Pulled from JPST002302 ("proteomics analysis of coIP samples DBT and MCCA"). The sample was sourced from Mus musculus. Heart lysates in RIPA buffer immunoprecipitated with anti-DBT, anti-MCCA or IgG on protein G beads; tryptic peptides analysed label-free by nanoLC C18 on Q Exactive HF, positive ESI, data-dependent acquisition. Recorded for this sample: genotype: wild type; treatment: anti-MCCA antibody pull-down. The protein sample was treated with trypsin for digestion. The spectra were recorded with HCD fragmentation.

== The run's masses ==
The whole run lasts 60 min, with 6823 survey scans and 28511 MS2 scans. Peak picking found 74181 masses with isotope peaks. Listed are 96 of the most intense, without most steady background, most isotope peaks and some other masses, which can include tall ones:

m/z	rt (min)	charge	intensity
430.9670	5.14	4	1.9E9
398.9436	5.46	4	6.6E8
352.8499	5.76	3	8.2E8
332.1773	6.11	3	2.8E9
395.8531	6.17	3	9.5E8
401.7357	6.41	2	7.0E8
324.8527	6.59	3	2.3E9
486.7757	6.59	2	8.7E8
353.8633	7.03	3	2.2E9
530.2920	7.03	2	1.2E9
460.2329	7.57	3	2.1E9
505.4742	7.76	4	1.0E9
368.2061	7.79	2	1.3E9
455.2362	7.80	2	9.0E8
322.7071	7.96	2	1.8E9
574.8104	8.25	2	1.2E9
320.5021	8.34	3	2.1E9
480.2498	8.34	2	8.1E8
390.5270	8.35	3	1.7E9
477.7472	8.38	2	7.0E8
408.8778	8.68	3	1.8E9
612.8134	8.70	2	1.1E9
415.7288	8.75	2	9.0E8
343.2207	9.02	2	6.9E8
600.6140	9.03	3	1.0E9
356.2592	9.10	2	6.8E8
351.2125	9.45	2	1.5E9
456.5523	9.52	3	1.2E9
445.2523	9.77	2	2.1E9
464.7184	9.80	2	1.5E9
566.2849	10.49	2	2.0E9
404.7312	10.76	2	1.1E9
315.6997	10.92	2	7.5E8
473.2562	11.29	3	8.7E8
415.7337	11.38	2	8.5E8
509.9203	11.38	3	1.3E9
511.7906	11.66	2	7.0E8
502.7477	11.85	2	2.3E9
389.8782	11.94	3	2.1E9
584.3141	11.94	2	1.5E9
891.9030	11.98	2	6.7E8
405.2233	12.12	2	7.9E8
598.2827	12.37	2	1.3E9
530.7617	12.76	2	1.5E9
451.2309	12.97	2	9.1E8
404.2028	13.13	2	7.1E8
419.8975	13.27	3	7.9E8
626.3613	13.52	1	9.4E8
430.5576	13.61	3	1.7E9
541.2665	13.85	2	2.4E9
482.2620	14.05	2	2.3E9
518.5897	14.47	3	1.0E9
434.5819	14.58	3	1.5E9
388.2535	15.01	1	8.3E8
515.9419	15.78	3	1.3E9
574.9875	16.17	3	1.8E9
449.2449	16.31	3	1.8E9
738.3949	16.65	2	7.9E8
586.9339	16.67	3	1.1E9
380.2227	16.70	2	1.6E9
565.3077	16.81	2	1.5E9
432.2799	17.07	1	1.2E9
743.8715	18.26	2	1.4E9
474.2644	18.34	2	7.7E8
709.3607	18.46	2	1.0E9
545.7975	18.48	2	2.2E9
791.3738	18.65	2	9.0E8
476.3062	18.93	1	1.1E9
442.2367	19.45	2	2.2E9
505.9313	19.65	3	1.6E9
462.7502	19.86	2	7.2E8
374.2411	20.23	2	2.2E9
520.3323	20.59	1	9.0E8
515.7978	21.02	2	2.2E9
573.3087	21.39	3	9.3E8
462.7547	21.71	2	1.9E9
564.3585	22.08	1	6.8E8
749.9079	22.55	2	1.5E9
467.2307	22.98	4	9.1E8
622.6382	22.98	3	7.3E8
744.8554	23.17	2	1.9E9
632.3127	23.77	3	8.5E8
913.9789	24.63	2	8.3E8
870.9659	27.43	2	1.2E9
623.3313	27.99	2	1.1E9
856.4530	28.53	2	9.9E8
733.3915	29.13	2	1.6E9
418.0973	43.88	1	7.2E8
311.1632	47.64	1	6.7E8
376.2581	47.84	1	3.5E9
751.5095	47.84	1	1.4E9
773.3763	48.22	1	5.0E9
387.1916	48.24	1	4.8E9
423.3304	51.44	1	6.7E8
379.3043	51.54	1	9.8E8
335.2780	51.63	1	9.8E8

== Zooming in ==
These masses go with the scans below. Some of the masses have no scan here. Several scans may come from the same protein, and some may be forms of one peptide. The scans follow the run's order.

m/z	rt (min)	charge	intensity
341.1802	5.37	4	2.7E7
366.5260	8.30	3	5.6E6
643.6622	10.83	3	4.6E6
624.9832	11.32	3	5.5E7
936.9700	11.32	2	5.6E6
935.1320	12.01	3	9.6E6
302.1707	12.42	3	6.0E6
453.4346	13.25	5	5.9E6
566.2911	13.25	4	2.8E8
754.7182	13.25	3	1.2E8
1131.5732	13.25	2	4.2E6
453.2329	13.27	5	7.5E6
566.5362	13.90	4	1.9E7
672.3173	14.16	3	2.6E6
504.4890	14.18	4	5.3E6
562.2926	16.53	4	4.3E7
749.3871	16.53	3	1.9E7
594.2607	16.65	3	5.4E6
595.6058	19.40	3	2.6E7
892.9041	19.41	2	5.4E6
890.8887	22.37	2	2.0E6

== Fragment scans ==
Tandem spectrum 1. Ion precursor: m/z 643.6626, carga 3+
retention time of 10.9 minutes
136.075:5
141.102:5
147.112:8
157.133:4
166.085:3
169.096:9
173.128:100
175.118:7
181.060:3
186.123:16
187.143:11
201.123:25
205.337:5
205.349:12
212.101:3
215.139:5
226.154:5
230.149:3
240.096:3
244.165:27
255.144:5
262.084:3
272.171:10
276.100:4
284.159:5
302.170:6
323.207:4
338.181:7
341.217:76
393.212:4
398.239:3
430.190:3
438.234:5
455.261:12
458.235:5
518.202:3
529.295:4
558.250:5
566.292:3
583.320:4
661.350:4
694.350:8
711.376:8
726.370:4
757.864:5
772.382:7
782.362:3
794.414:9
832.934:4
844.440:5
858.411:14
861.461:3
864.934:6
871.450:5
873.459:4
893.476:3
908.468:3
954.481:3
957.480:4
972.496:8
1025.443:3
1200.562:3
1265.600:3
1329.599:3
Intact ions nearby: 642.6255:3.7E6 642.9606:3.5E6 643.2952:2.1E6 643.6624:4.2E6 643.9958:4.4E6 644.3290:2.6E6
Best candidate: TVTIK[Carbamidomethyl]EDQVM[Oxidation]QQNPPK
P(correct): 0.90
From: Myosin-6 (Myh6, Q02566)
Ions assigned:
147.11 y1 +K
244.17 y2 +P
341.22 y3 +P
455.26 y4 +N
583.32 y5 +Q
711.38 y6 +Q
858.41 y7 +M[Oxidation]
957.48 y8 +V
1200.56 y10 +DQ
1329.60 y11 +E
757.86 y12(2+) +K[Carbamidomethyl]
864.93 y14(2+) +TI
201.12 b2 +TV
302.17 b3 +T
844.44 b7
972.50 b8 +Q
226.15 y2-H2O
323.21 y3-H2O
438.23 y4-NH3
566.29 y5-NH3
694.35 y6-NH3
794.41 y7-CH4SO
893.48 y8-CH4SO
1265.60 y11-CH4SO
832.93 y14-CH4SO(2+)
284.16 b3-H2O
954.48 b8-H2O
173.13 a2
187.14 internal-TI-CO
212.10 internal-NP
215.14 internal-TI
276.10 internal-M[Oxidation]Q
430.19 internal-K[Carbamidomethyl]ED
518.20 internal-M[Oxidation]QQN
529.30 internal-TIK[Carbamidomethyl]E
558.25 internal-K[Carbamidomethyl]EDQ

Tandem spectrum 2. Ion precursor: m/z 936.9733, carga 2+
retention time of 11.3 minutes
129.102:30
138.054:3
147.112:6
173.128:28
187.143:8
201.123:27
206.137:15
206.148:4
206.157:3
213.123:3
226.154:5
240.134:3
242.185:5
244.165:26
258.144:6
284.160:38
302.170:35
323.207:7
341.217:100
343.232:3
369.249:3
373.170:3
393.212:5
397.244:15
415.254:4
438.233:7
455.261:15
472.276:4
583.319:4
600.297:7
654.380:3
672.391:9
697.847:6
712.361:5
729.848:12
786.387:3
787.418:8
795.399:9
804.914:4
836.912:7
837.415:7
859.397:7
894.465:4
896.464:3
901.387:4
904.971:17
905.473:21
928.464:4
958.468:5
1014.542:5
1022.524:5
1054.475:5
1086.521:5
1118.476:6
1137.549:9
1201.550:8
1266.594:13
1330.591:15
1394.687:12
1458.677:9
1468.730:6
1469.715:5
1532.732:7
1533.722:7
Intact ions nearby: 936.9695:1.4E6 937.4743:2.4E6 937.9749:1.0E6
Compared with scan 1, the neutral mass is about 56.03 Da lighter. Recurring here: scan 1's b2, b3, y1, y2, y3, y4 and y5. Moved by the same mass, divided by the ion's charge: that scan's y12(2+) to 729.85, y14(2+) to 836.91.
Best candidate: TVTIKEDQVM[Oxidation]Q[Deamidated]QNPPK
P(correct): 0.95
Could also be: TVTIKEDQVM[Oxidation]QQ[Deamidated]NPPK, 0.05
From: Myosin-6 (Myh6, Q02566)
Ions assigned for the first candidate:
147.11 y1 +K
244.17 y2 +P
341.22 y3 +P
455.26 y4 +N
583.32 y5 +Q
712.36 y6 +Q[Deamidated]
859.40 y7 +M[Oxidation]
958.47 y8 +V
1086.52 y9 +Q
1201.55 y10 +D
1330.59 y11 +E
1458.68 y12 +K
729.85 y12(2+)
786.39 y13(2+) +I
836.91 y14(2+) +T
201.12 b2 +TV
302.17 b3 +T
415.25 b4 +I
672.39 b6 +KE
787.42 b7 +D
1014.54 b9 +QV
1532.73 b13
129.10 y1-H2O
226.15 y2-H2O
323.21 y3-H2O
438.23 y4-NH3
795.40 y7-CH4SO
894.47 y8-CH4SO
1022.52 y9-CH4SO
1137.55 y10-CH4SO
1266.59 y11-CH4SO
1394.69 y12-CH4SO
697.85 y12-CH4SO(2+)
804.91 y14-CH4SO(2+)
284.16 b3-H2O
397.24 b4-H2O
654.38 b6-H2O
1468.73 b13-CH4SO
173.13 a2
904.97 precursor-CH4SO(2+)
928.46 precursor-NH3(2+)
240.13 internal-KE-H2O
242.19 internal-IK
258.14 internal-KE
343.23 internal-TIK
373.17 internal-KED
472.28 internal-TIKE
837.42 y14(2+) 13C
905.47 precursor-CH4SO(2+) 13C
1533.72 b13 13C

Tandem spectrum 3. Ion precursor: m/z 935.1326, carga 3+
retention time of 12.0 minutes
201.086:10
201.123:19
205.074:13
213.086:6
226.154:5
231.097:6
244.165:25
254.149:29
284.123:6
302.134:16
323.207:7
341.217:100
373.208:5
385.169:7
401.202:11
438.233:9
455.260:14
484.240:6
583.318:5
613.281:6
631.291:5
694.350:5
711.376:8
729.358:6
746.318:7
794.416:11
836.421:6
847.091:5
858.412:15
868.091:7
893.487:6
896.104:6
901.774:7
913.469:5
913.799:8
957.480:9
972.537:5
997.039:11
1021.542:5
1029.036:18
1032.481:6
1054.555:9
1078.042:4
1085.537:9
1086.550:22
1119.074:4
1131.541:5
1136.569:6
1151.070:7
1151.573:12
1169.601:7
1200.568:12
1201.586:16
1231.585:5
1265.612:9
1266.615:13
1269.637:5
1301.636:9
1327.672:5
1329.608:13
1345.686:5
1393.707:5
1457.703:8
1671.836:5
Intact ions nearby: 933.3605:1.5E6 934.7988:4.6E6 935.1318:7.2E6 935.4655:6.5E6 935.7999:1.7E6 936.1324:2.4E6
Best candidate: VTAETEN[Deamidated]GKTVTIKEDQVM[Oxidation]QQNPPK as its M+1 isotope
P(correct): 0.90
From: Myosin-6 (Myh6, Q02566)
Ions assigned:
244.17 y2 +PK
341.22 y3 +P
455.26 y4 +N
583.32 y5 +Q
711.38 y6 +Q
858.41 y7 +M[Oxidation]
957.48 y8 +V
1085.54 y9 +Q
1200.57 y10 +D
1329.61 y11 +E
1457.70 y12 +K
729.36 y12(2+)
1671.84 y14 +TI
836.42 y14(2+)
1029.04 y18(2+)
1086.55 y19(2+) +N[Deamidated]
1151.07 y20(2+) +E
1201.59 y21(2+) +T
1301.64 y23(2+) +AE
868.09 y23(3+)
901.77 y24(3+) +T
201.12 b2 +VT
401.20 b4 +AE
631.29 b6 +TE
746.32 b7 +N[Deamidated]
1032.48 b10 +GKT
1131.54 b11 +V
1345.69 b13 +TI
1231.59 b22(2+)
226.15 y2-H2O
323.21 y3-H2O
438.23 y4-NH3
694.35 y6-NH3
794.42 y7-CH4SO
893.49 y8-CH4SO
1021.54 y9-CH4SO
1136.57 y10-CH4SO
1265.61 y11-CH4SO
1393.71 y12-CH4SO
997.04 y18-CH4SO(2+)
1054.56 y19-CH4SO(2+)
1078.04 y19-NH3(2+)
1119.07 y20-CH4SO(2+)
1169.60 y21-CH4SO(2+)
1269.64 y23-CH4SO(2+)
254.15 b3-H2O
484.24 b5-H2O
613.28 b6-H2O
1327.67 b13-H2O
373.21 a4
913.47 precursor-CH4SO(3+)
201.09 internal-AE
213.09 internal-ET-H2O
231.10 internal-ET
284.12 internal-TAE-H2O
302.13 internal-TAE
913.80 precursor-CH4SO(3+) 13C
1151.57 y20(2+) 13C
1266.62 y11-CH4SO 13C

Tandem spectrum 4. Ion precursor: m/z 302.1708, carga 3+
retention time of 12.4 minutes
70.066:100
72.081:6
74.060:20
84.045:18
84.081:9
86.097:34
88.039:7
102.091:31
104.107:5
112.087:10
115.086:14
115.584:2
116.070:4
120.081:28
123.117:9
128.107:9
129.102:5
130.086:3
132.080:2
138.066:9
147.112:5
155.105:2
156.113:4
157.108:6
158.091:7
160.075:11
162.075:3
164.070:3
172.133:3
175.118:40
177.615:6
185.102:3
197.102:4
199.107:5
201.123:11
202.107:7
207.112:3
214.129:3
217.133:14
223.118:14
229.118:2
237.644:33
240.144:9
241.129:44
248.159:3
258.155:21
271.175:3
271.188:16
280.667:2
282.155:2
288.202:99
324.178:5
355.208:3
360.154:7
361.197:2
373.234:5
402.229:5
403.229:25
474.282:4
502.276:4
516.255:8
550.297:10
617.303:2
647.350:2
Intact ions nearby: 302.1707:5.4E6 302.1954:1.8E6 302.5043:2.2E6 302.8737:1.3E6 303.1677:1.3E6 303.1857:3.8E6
Best candidate: TRPFDIR
P(correct): 0.99
From: Myosin-6 (Myh6, Q02566)
Ions assigned:
175.12 y1 +R
288.20 y2 +I
403.23 y3 +D
550.30 y4 +F
647.35 y5 +P
324.18 y5(2+)
402.23 y6(2+) +R
258.16 b2 +TR
355.21 b3 +P
502.28 b4 +F
617.30 b5 +D
157.11 y1-H2O
158.09 y1-NH3
271.18 y2-NH3
240.14 b2-H2O
241.13 b2-NH3
74.06 a1
474.28 a4
201.12 internal-DI-CO
229.12 internal-DI
360.15 internal-PFD
516.26 internal-RPFD
70.07 immonium P
86.10 immonium L/I
88.04 immonium D
112.09 immonium R-NH3
120.08 immonium F

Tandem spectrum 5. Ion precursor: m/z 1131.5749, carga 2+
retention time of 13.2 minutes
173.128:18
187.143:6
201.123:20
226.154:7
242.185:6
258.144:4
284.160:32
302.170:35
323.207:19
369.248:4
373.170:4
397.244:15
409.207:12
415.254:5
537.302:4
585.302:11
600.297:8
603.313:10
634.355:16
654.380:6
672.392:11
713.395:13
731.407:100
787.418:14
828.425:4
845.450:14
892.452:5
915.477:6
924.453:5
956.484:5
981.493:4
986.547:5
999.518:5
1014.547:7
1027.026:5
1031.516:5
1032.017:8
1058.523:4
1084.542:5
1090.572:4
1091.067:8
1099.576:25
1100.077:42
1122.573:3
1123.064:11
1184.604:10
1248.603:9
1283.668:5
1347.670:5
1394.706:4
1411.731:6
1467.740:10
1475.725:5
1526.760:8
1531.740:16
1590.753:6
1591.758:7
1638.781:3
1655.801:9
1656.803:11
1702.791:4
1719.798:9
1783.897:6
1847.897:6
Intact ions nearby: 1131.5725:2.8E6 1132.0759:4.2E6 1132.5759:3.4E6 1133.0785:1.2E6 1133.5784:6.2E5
Against scan 1, the neutral mass is about 333.17 Da heavier. Shared peaks include scan 1's b2 and b3. Shifted by that mass, divided by the ion's charge: scan 1's y12(2+) to 924.45 (y15(2+) here), y14(2+) to 1031.52 (y17(2+) here).
Best candidate: TVTIKEDQVM[Oxidation]QQNPPKFDK
P(correct): 0.99
From: Myosin-6 (Myh6, Q02566)
Ions assigned:
409.21 y3 +FDK
537.30 y4 +K
634.36 y5 +P
731.41 y6 +P
845.45 y7 +N
1248.60 y10 +M[Oxidation]QQ
1347.67 y11 +V
1475.73 y12 +Q
1590.75 y13 +D
1719.80 y14 +E
1847.90 y15 +K
924.45 y15(2+)
1031.52 y17(2+) +TI
201.12 b2 +TV
302.17 b3 +T
415.25 b4 +I
672.39 b6 +KE
787.42 b7 +D
915.48 b8 +Q
1014.55 b9 +V
1531.74 b13
1058.52 b18(2+)
713.40 y6-H2O
828.43 y7-NH3
956.48 y8-NH3
1084.54 y9-NH3
1184.60 y10-CH4SO
1283.67 y11-CH4SO
1411.73 y12-CH4SO
1526.76 y13-CH4SO
1655.80 y14-CH4SO
1783.90 y15-CH4SO
892.45 y15-CH4SO(2+)
999.52 y17-CH4SO(2+)
284.16 b3-H2O
397.24 b4-H2O
654.38 b6-H2O
1467.74 b13-CH4SO
173.13 a2
986.55 a9
1099.58 precursor-CH4SO(2+)
1122.57 precursor-H2O(2+)
1123.06 precursor-NH3(2+)
226.15 internal-PK
242.19 internal-IK
258.14 internal-KE
323.21 internal-PPK
373.17 internal-KED
585.30 internal-PPKFD
1032.02 y17(2+) 13C
1100.08 precursor-CH4SO(2+) 13C
1591.76 y13 13C
1656.80 y14-CH4SO 13C

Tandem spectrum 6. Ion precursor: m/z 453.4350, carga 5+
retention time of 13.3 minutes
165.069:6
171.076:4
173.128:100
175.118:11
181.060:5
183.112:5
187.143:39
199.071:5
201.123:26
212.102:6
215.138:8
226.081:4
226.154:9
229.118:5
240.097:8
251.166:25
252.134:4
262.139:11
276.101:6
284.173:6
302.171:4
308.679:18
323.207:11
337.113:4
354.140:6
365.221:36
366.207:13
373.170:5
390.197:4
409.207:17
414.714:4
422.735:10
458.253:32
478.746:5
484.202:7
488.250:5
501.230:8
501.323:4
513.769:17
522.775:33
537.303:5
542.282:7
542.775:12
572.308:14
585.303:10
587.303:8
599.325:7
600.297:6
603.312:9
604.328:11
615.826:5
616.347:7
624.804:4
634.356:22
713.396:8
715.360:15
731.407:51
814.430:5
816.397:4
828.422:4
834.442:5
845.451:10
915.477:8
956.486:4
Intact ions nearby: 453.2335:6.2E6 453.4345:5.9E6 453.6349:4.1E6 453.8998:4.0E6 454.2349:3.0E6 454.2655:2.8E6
Best candidate: TVTIKEDQVM[Oxidation]QQNPPKFDK as its M+1 isotope
P(correct): 0.99
From: Myosin-6 (Myh6, Q02566)
Ions assigned:
262.14 y2 +DK
409.21 y3 +F
537.30 y4 +K
634.36 y5 +P
731.41 y6 +P
366.21 y6(2+)
845.45 y7 +N
624.80 y10(2+) +M[Oxidation]QQ
201.12 b2 +TV
302.17 b3 +T
915.48 b8
616.35 y5-H2O
308.68 y5-H2O(2+)
713.40 y6-H2O
828.42 y7-NH3
414.71 y7-NH3(2+)
956.49 y8-NH3
478.75 y8-NH3(2+)
542.28 y9-H2O(2+)
542.78 y9-NH3(2+)
183.11 b2-H2O
173.13 a2
187.14 internal-TI-CO
212.10 internal-NP
215.14 internal-TI
226.15 internal-PK
276.10 internal-M[Oxidation]Q
323.21 internal-PPK
373.17 internal-KED
488.25 internal-PKFD
501.23 internal-KEDQ
585.30 internal-PPKFD

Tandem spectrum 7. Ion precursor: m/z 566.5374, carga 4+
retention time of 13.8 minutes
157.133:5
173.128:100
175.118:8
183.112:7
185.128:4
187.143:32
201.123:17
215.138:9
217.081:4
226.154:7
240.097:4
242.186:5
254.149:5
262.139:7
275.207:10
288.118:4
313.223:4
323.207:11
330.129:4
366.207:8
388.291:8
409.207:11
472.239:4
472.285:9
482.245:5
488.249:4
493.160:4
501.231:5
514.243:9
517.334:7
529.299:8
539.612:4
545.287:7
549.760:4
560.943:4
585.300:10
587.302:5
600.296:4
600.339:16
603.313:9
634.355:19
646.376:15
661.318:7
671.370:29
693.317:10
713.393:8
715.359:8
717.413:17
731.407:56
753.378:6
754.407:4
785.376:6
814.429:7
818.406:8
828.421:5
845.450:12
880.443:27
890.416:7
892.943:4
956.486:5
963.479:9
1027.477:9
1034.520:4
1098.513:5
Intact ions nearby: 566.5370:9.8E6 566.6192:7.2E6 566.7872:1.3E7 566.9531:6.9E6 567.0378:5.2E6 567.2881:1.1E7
Best candidate: TVTIKEDQ[Deamidated]VM[Oxidation]QQNPPKFDK
P(correct): 0.30
Could also be: TVTIKEDQVM[Oxidation]Q[Deamidated]QNPPKFDK, 0.25; TVTIKEDQVM[Oxidation]QQ[Deamidated]NPPKFDK, 0.15; TVTIKEDQVM[Oxidation]QQNPPKFDK as its M+1 isotope, 0.15; none of these, 0.15
From: Myosin-6 (Myh6, Q02566)
Ions assigned for the first candidate:
262.14 y2 +DK
409.21 y3 +F
634.36 y5 +PK
731.41 y6 +P
366.21 y6(2+)
845.45 y7 +N
201.12 b2 +TV
713.39 y6-H2O
828.42 y7-NH3
956.49 y8-NH3
183.11 b2-H2O
173.13 a2
323.21 internal-PPK
488.25 internal-PKFD
585.30 internal-PPKFD

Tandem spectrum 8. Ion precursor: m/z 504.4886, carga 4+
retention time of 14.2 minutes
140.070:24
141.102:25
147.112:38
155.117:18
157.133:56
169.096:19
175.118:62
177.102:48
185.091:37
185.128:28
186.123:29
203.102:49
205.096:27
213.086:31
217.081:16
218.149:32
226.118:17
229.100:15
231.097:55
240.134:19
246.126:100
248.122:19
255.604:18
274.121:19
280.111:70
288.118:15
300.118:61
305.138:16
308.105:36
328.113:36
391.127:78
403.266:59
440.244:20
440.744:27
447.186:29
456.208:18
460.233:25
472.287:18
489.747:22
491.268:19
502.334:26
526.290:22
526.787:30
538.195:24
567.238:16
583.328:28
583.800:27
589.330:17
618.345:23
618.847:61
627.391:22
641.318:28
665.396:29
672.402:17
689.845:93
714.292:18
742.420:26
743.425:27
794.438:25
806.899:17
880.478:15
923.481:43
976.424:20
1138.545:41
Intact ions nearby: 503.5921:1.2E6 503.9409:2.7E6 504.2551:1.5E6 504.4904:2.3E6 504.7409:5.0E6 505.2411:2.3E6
Best candidate: TEC[Carbamidomethyl]FVPDDKEEYVK[Carbamidomethyl]AK
P(correct): 0.90
From: Myosin-6 (Myh6, Q02566)
Ions assigned:
147.11 y1 +K
218.15 y2 +A
403.27 y3 +K[Carbamidomethyl]
502.33 y4 +V
665.40 y5 +Y
794.44 y6 +E
923.48 y7 +E
526.29 y8(2+) +K
583.80 y9(2+) +D
641.32 y10(2+) +D
689.85 y11(2+) +P
460.23 y11(3+)
231.10 b2 +TE
391.13 b3 +C[Carbamidomethyl]
538.20 b4 +F
213.09 b2-H2O
203.10 a2
328.11 internal-PDD
456.21 internal-PDDK
714.29 internal-PDDKEE

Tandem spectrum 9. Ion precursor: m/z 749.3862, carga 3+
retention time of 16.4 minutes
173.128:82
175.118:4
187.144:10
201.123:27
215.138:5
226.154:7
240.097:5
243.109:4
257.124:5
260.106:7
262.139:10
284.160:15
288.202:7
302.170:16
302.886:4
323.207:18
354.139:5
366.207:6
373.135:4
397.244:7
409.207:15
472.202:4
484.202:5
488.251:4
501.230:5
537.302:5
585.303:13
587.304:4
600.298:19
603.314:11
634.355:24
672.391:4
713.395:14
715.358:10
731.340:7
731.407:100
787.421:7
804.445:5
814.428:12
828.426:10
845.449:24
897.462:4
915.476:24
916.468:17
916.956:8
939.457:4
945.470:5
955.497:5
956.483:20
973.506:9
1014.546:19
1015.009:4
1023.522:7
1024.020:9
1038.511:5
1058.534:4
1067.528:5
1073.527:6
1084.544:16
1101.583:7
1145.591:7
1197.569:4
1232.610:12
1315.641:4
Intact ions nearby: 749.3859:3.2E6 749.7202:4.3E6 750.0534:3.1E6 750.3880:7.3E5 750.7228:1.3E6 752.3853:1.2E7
Compared with scan 5, the neutral mass is about 16.00 Da lighter. Shared peaks include scan 5's b7, b8, b9, y3, y4, y5, y6 and y7. Shifted by that mass, divided by the ion's charge: that scan's y10 to 1232.61, y17(2+) to 1023.52.
Best candidate: TVTIKEDQVMQQNPPKFDK
P(correct): 0.99
From: Myosin-6 (Myh6, Q02566)
Ions assigned:
262.14 y2 +DK
409.21 y3 +F
537.30 y4 +K
634.36 y5 +P
731.41 y6 +P
366.21 y6(2+)
845.45 y7 +N
973.51 y8 +Q
1232.61 y10 +MQ
1023.52 y17(2+)
201.12 b2 +TV
302.17 b3 +T
672.39 b6 +IKE
787.42 b7 +D
915.48 b8 +Q
1014.55 b9 +V
1145.59 b10 +M
713.40 y6-H2O
828.43 y7-NH3
955.50 y8-H2O
956.48 y8-NH3
1084.54 y9-NH3
1015.01 y17-NH3(2+)
284.16 b3-H2O
397.24 b4-H2O
897.46 b8-H2O
173.13 a2
187.14 internal-TI-CO
215.14 internal-TI
226.15 internal-PK
243.11 internal-QN
257.12 internal-QQ
260.11 internal-MQ
323.21 internal-PPK
373.14 internal-EDQ
472.20 internal-EDQV
488.25 internal-PKFD
501.23 internal-KEDQ
585.30 internal-PPKFD
1024.02 y17(2+) 13C

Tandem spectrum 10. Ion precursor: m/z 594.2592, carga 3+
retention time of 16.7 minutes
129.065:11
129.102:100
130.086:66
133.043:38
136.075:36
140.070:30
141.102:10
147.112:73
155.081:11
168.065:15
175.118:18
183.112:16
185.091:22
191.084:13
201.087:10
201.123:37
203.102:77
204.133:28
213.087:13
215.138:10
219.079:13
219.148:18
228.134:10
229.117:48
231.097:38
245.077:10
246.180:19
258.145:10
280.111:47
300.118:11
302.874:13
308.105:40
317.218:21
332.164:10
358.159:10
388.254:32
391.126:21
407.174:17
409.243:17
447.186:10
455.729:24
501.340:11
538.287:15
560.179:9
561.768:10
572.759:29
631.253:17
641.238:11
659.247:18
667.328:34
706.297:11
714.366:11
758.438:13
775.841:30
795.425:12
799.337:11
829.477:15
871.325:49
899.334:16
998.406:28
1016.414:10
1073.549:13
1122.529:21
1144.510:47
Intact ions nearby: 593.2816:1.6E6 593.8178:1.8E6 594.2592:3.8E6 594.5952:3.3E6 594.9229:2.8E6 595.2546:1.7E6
Best candidate: no confident match

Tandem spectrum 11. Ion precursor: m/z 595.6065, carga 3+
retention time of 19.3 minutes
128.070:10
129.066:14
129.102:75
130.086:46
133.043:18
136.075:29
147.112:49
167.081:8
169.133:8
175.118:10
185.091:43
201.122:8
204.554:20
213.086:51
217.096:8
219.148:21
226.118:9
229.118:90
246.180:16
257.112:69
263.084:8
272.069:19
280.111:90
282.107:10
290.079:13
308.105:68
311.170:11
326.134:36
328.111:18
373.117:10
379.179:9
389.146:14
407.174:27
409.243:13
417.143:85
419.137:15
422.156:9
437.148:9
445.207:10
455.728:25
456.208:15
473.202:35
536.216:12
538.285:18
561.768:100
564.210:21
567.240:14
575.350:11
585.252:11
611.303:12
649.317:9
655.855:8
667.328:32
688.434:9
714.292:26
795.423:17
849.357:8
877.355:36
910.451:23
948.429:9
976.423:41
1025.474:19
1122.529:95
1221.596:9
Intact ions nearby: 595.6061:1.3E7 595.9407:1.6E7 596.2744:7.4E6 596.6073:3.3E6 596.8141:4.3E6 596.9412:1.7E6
Best candidate: [Delta:H(2)C(2)]-TEC[Carbamidomethyl]FVPDDKEEYVK
P(correct): 0.90
From: Myosin-6 (Myh6, Q02566)
Ions assigned:
147.11 y1 +K
246.18 y2 +V
409.24 y3 +Y
538.29 y4 +E
667.33 y5 +E
795.42 y6 +K
910.45 y7 +D
455.73 y7(2+)
1025.47 y8 +D
1122.53 y9 +P
561.77 y9(2+)
1221.60 y10 +V
611.30 y10(2+)
128.07 b1 +[Delta:H(2)C(2)]-T
257.11 b2 +E
417.14 b3 +C[Carbamidomethyl]
564.21 b4 +F
129.10 y1-H2O
130.09 y1-NH3
649.32 y5-H2O
229.12 a2
389.15 a3
536.22 a4
185.09 internal-PD-CO
213.09 internal-PD
272.07 internal-EC[Carbamidomethyl]-H2O
280.11 internal-C[Carbamidomethyl]F-CO
290.08 internal-EC[Carbamidomethyl]
308.11 internal-C[Carbamidomethyl]F
328.11 internal-PDD
407.17 internal-C[Carbamidomethyl]FV
419.14 internal-EC[Carbamidomethyl]F-H2O
422.16 internal-EEY
437.15 internal-EC[Carbamidomethyl]F
456.21 internal-PDDK
585.25 internal-PDDKE
714.29 internal-PDDKEE
133.04 immonium C(cam)
136.08 immonium Y

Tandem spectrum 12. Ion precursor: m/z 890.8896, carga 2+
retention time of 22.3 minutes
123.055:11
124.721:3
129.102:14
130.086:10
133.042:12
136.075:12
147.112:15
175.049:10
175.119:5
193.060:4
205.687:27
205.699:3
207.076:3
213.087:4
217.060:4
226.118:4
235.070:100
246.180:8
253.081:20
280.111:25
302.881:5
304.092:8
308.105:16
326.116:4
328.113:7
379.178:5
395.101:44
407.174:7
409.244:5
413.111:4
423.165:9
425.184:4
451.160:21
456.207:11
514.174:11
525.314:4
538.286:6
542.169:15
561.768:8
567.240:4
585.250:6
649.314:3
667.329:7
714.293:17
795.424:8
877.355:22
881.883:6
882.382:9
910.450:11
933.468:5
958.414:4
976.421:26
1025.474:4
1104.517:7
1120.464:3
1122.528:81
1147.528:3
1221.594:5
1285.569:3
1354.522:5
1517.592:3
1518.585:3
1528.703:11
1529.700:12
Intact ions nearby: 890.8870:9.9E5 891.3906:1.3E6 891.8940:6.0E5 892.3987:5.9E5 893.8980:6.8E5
Relative to scan 11, this peptide measures about 4.03 Da lighter. Shared peaks include that scan's y4, y5, y6, y7, y8, y9, y9(2+) and y10. Shifted by that mass: scan 11's b2 to 253.08, b3 to 413.11.
Best candidate: TEC[Carbamidomethyl]FVPDDKEEYVK with a sodium ion in place of a proton (+21.982 Da) (unlocalised)
P(correct): 0.90
From: Myosin-6 (Myh6, Q02566)
Ions assigned:
147.11 y1 +K
246.18 y2 +V
409.24 y3 +Y
538.29 y4 +E
667.33 y5 +E
795.42 y6 +K
910.45 y7 +D
1025.47 y8 +D
1122.53 y9 +P
561.77 y9(2+)
1221.59 y10 +V
1528.70 y12 +C[Carbamidomethyl]F
253.08 b2 +TE[Cation:Na]
413.11 b3 +C[Carbamidomethyl]
129.10 y1-H2O
130.09 y1-NH3
649.31 y5-H2O
1104.52 y9-H2O
235.07 b2-H2O
395.10 b3-H2O
542.17 b4-H2O
1354.52 b11-H2O
1517.59 b12-H2O
881.88 precursor-H2O(2+)
882.38 precursor-NH3(2+)
213.09 internal-PD
280.11 internal-C[Carbamidomethyl]F-CO
308.11 internal-C[Carbamidomethyl]F
328.11 internal-PDD
407.17 internal-C[Carbamidomethyl]FV
456.21 internal-PDDK
585.25 internal-PDDKE
714.29 internal-PDDKEE
133.04 immonium C(cam)
136.08 immonium Y
1518.59 b12-H2O 13C
1529.70 y12 13C

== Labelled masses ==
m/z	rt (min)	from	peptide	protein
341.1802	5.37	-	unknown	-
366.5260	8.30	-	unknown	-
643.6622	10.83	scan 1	TVTIK[Carbamidomethyl]EDQVM[Oxidation]QQNPPK	Myh6
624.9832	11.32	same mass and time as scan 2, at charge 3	TVTIKEDQVM[Oxidation]Q[Deamidated]QNPPK (site uncertain)	Myh6
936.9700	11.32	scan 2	TVTIKEDQVM[Oxidation]Q[Deamidated]QNPPK (site uncertain)	Myh6
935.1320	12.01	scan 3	VTAETEN[Deamidated]GKTVTIKEDQVM[Oxidation]QQNPPK as its M+1 isotope	Myh6
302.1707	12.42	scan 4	TRPFDIR	Myh6
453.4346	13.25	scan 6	TVTIKEDQVM[Oxidation]QQNPPKFDK as its M+1 isotope	Myh6
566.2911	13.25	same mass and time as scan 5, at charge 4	TVTIKEDQVM[Oxidation]QQNPPKFDK	Myh6
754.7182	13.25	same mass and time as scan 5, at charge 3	TVTIKEDQVM[Oxidation]QQNPPKFDK	Myh6
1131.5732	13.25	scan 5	TVTIKEDQVM[Oxidation]QQNPPKFDK	Myh6
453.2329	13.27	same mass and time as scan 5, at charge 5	TVTIKEDQVM[Oxidation]QQNPPKFDK	Myh6
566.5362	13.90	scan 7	TVTIKEDQ[Deamidated]VM[Oxidation]QQNPPKFDK (modification uncertain)	Myh6
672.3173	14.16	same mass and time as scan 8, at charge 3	TEC[Carbamidomethyl]FVPDDKEEYVK[Carbamidomethyl]AK	Myh6
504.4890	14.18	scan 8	TEC[Carbamidomethyl]FVPDDKEEYVK[Carbamidomethyl]AK	Myh6
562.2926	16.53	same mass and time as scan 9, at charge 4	TVTIKEDQVMQQNPPKFDK	Myh6
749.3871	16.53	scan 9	TVTIKEDQVMQQNPPKFDK	Myh6
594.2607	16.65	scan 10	unknown	-
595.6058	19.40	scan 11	[Delta:H(2)C(2)]-TEC[Carbamidomethyl]FVPDDKEEYVK	Myh6
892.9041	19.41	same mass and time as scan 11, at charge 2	[Delta:H(2)C(2)]-TEC[Carbamidomethyl]FVPDDKEEYVK	Myh6
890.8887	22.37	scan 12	TEC[Carbamidomethyl]FVPDDKEEYVK, carrying a sodium ion in place of a proton (+21.982 Da) at an undetermined site	Myh6

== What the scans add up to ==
- Scans 1, 2, 3, 4, 5, 6, 7, 8, 9, 11 and 12: 6 peptides of Myosin-6 (Myh6, Q02566). These scans cover residues 28-50 and 59-86 of its 1938 residues.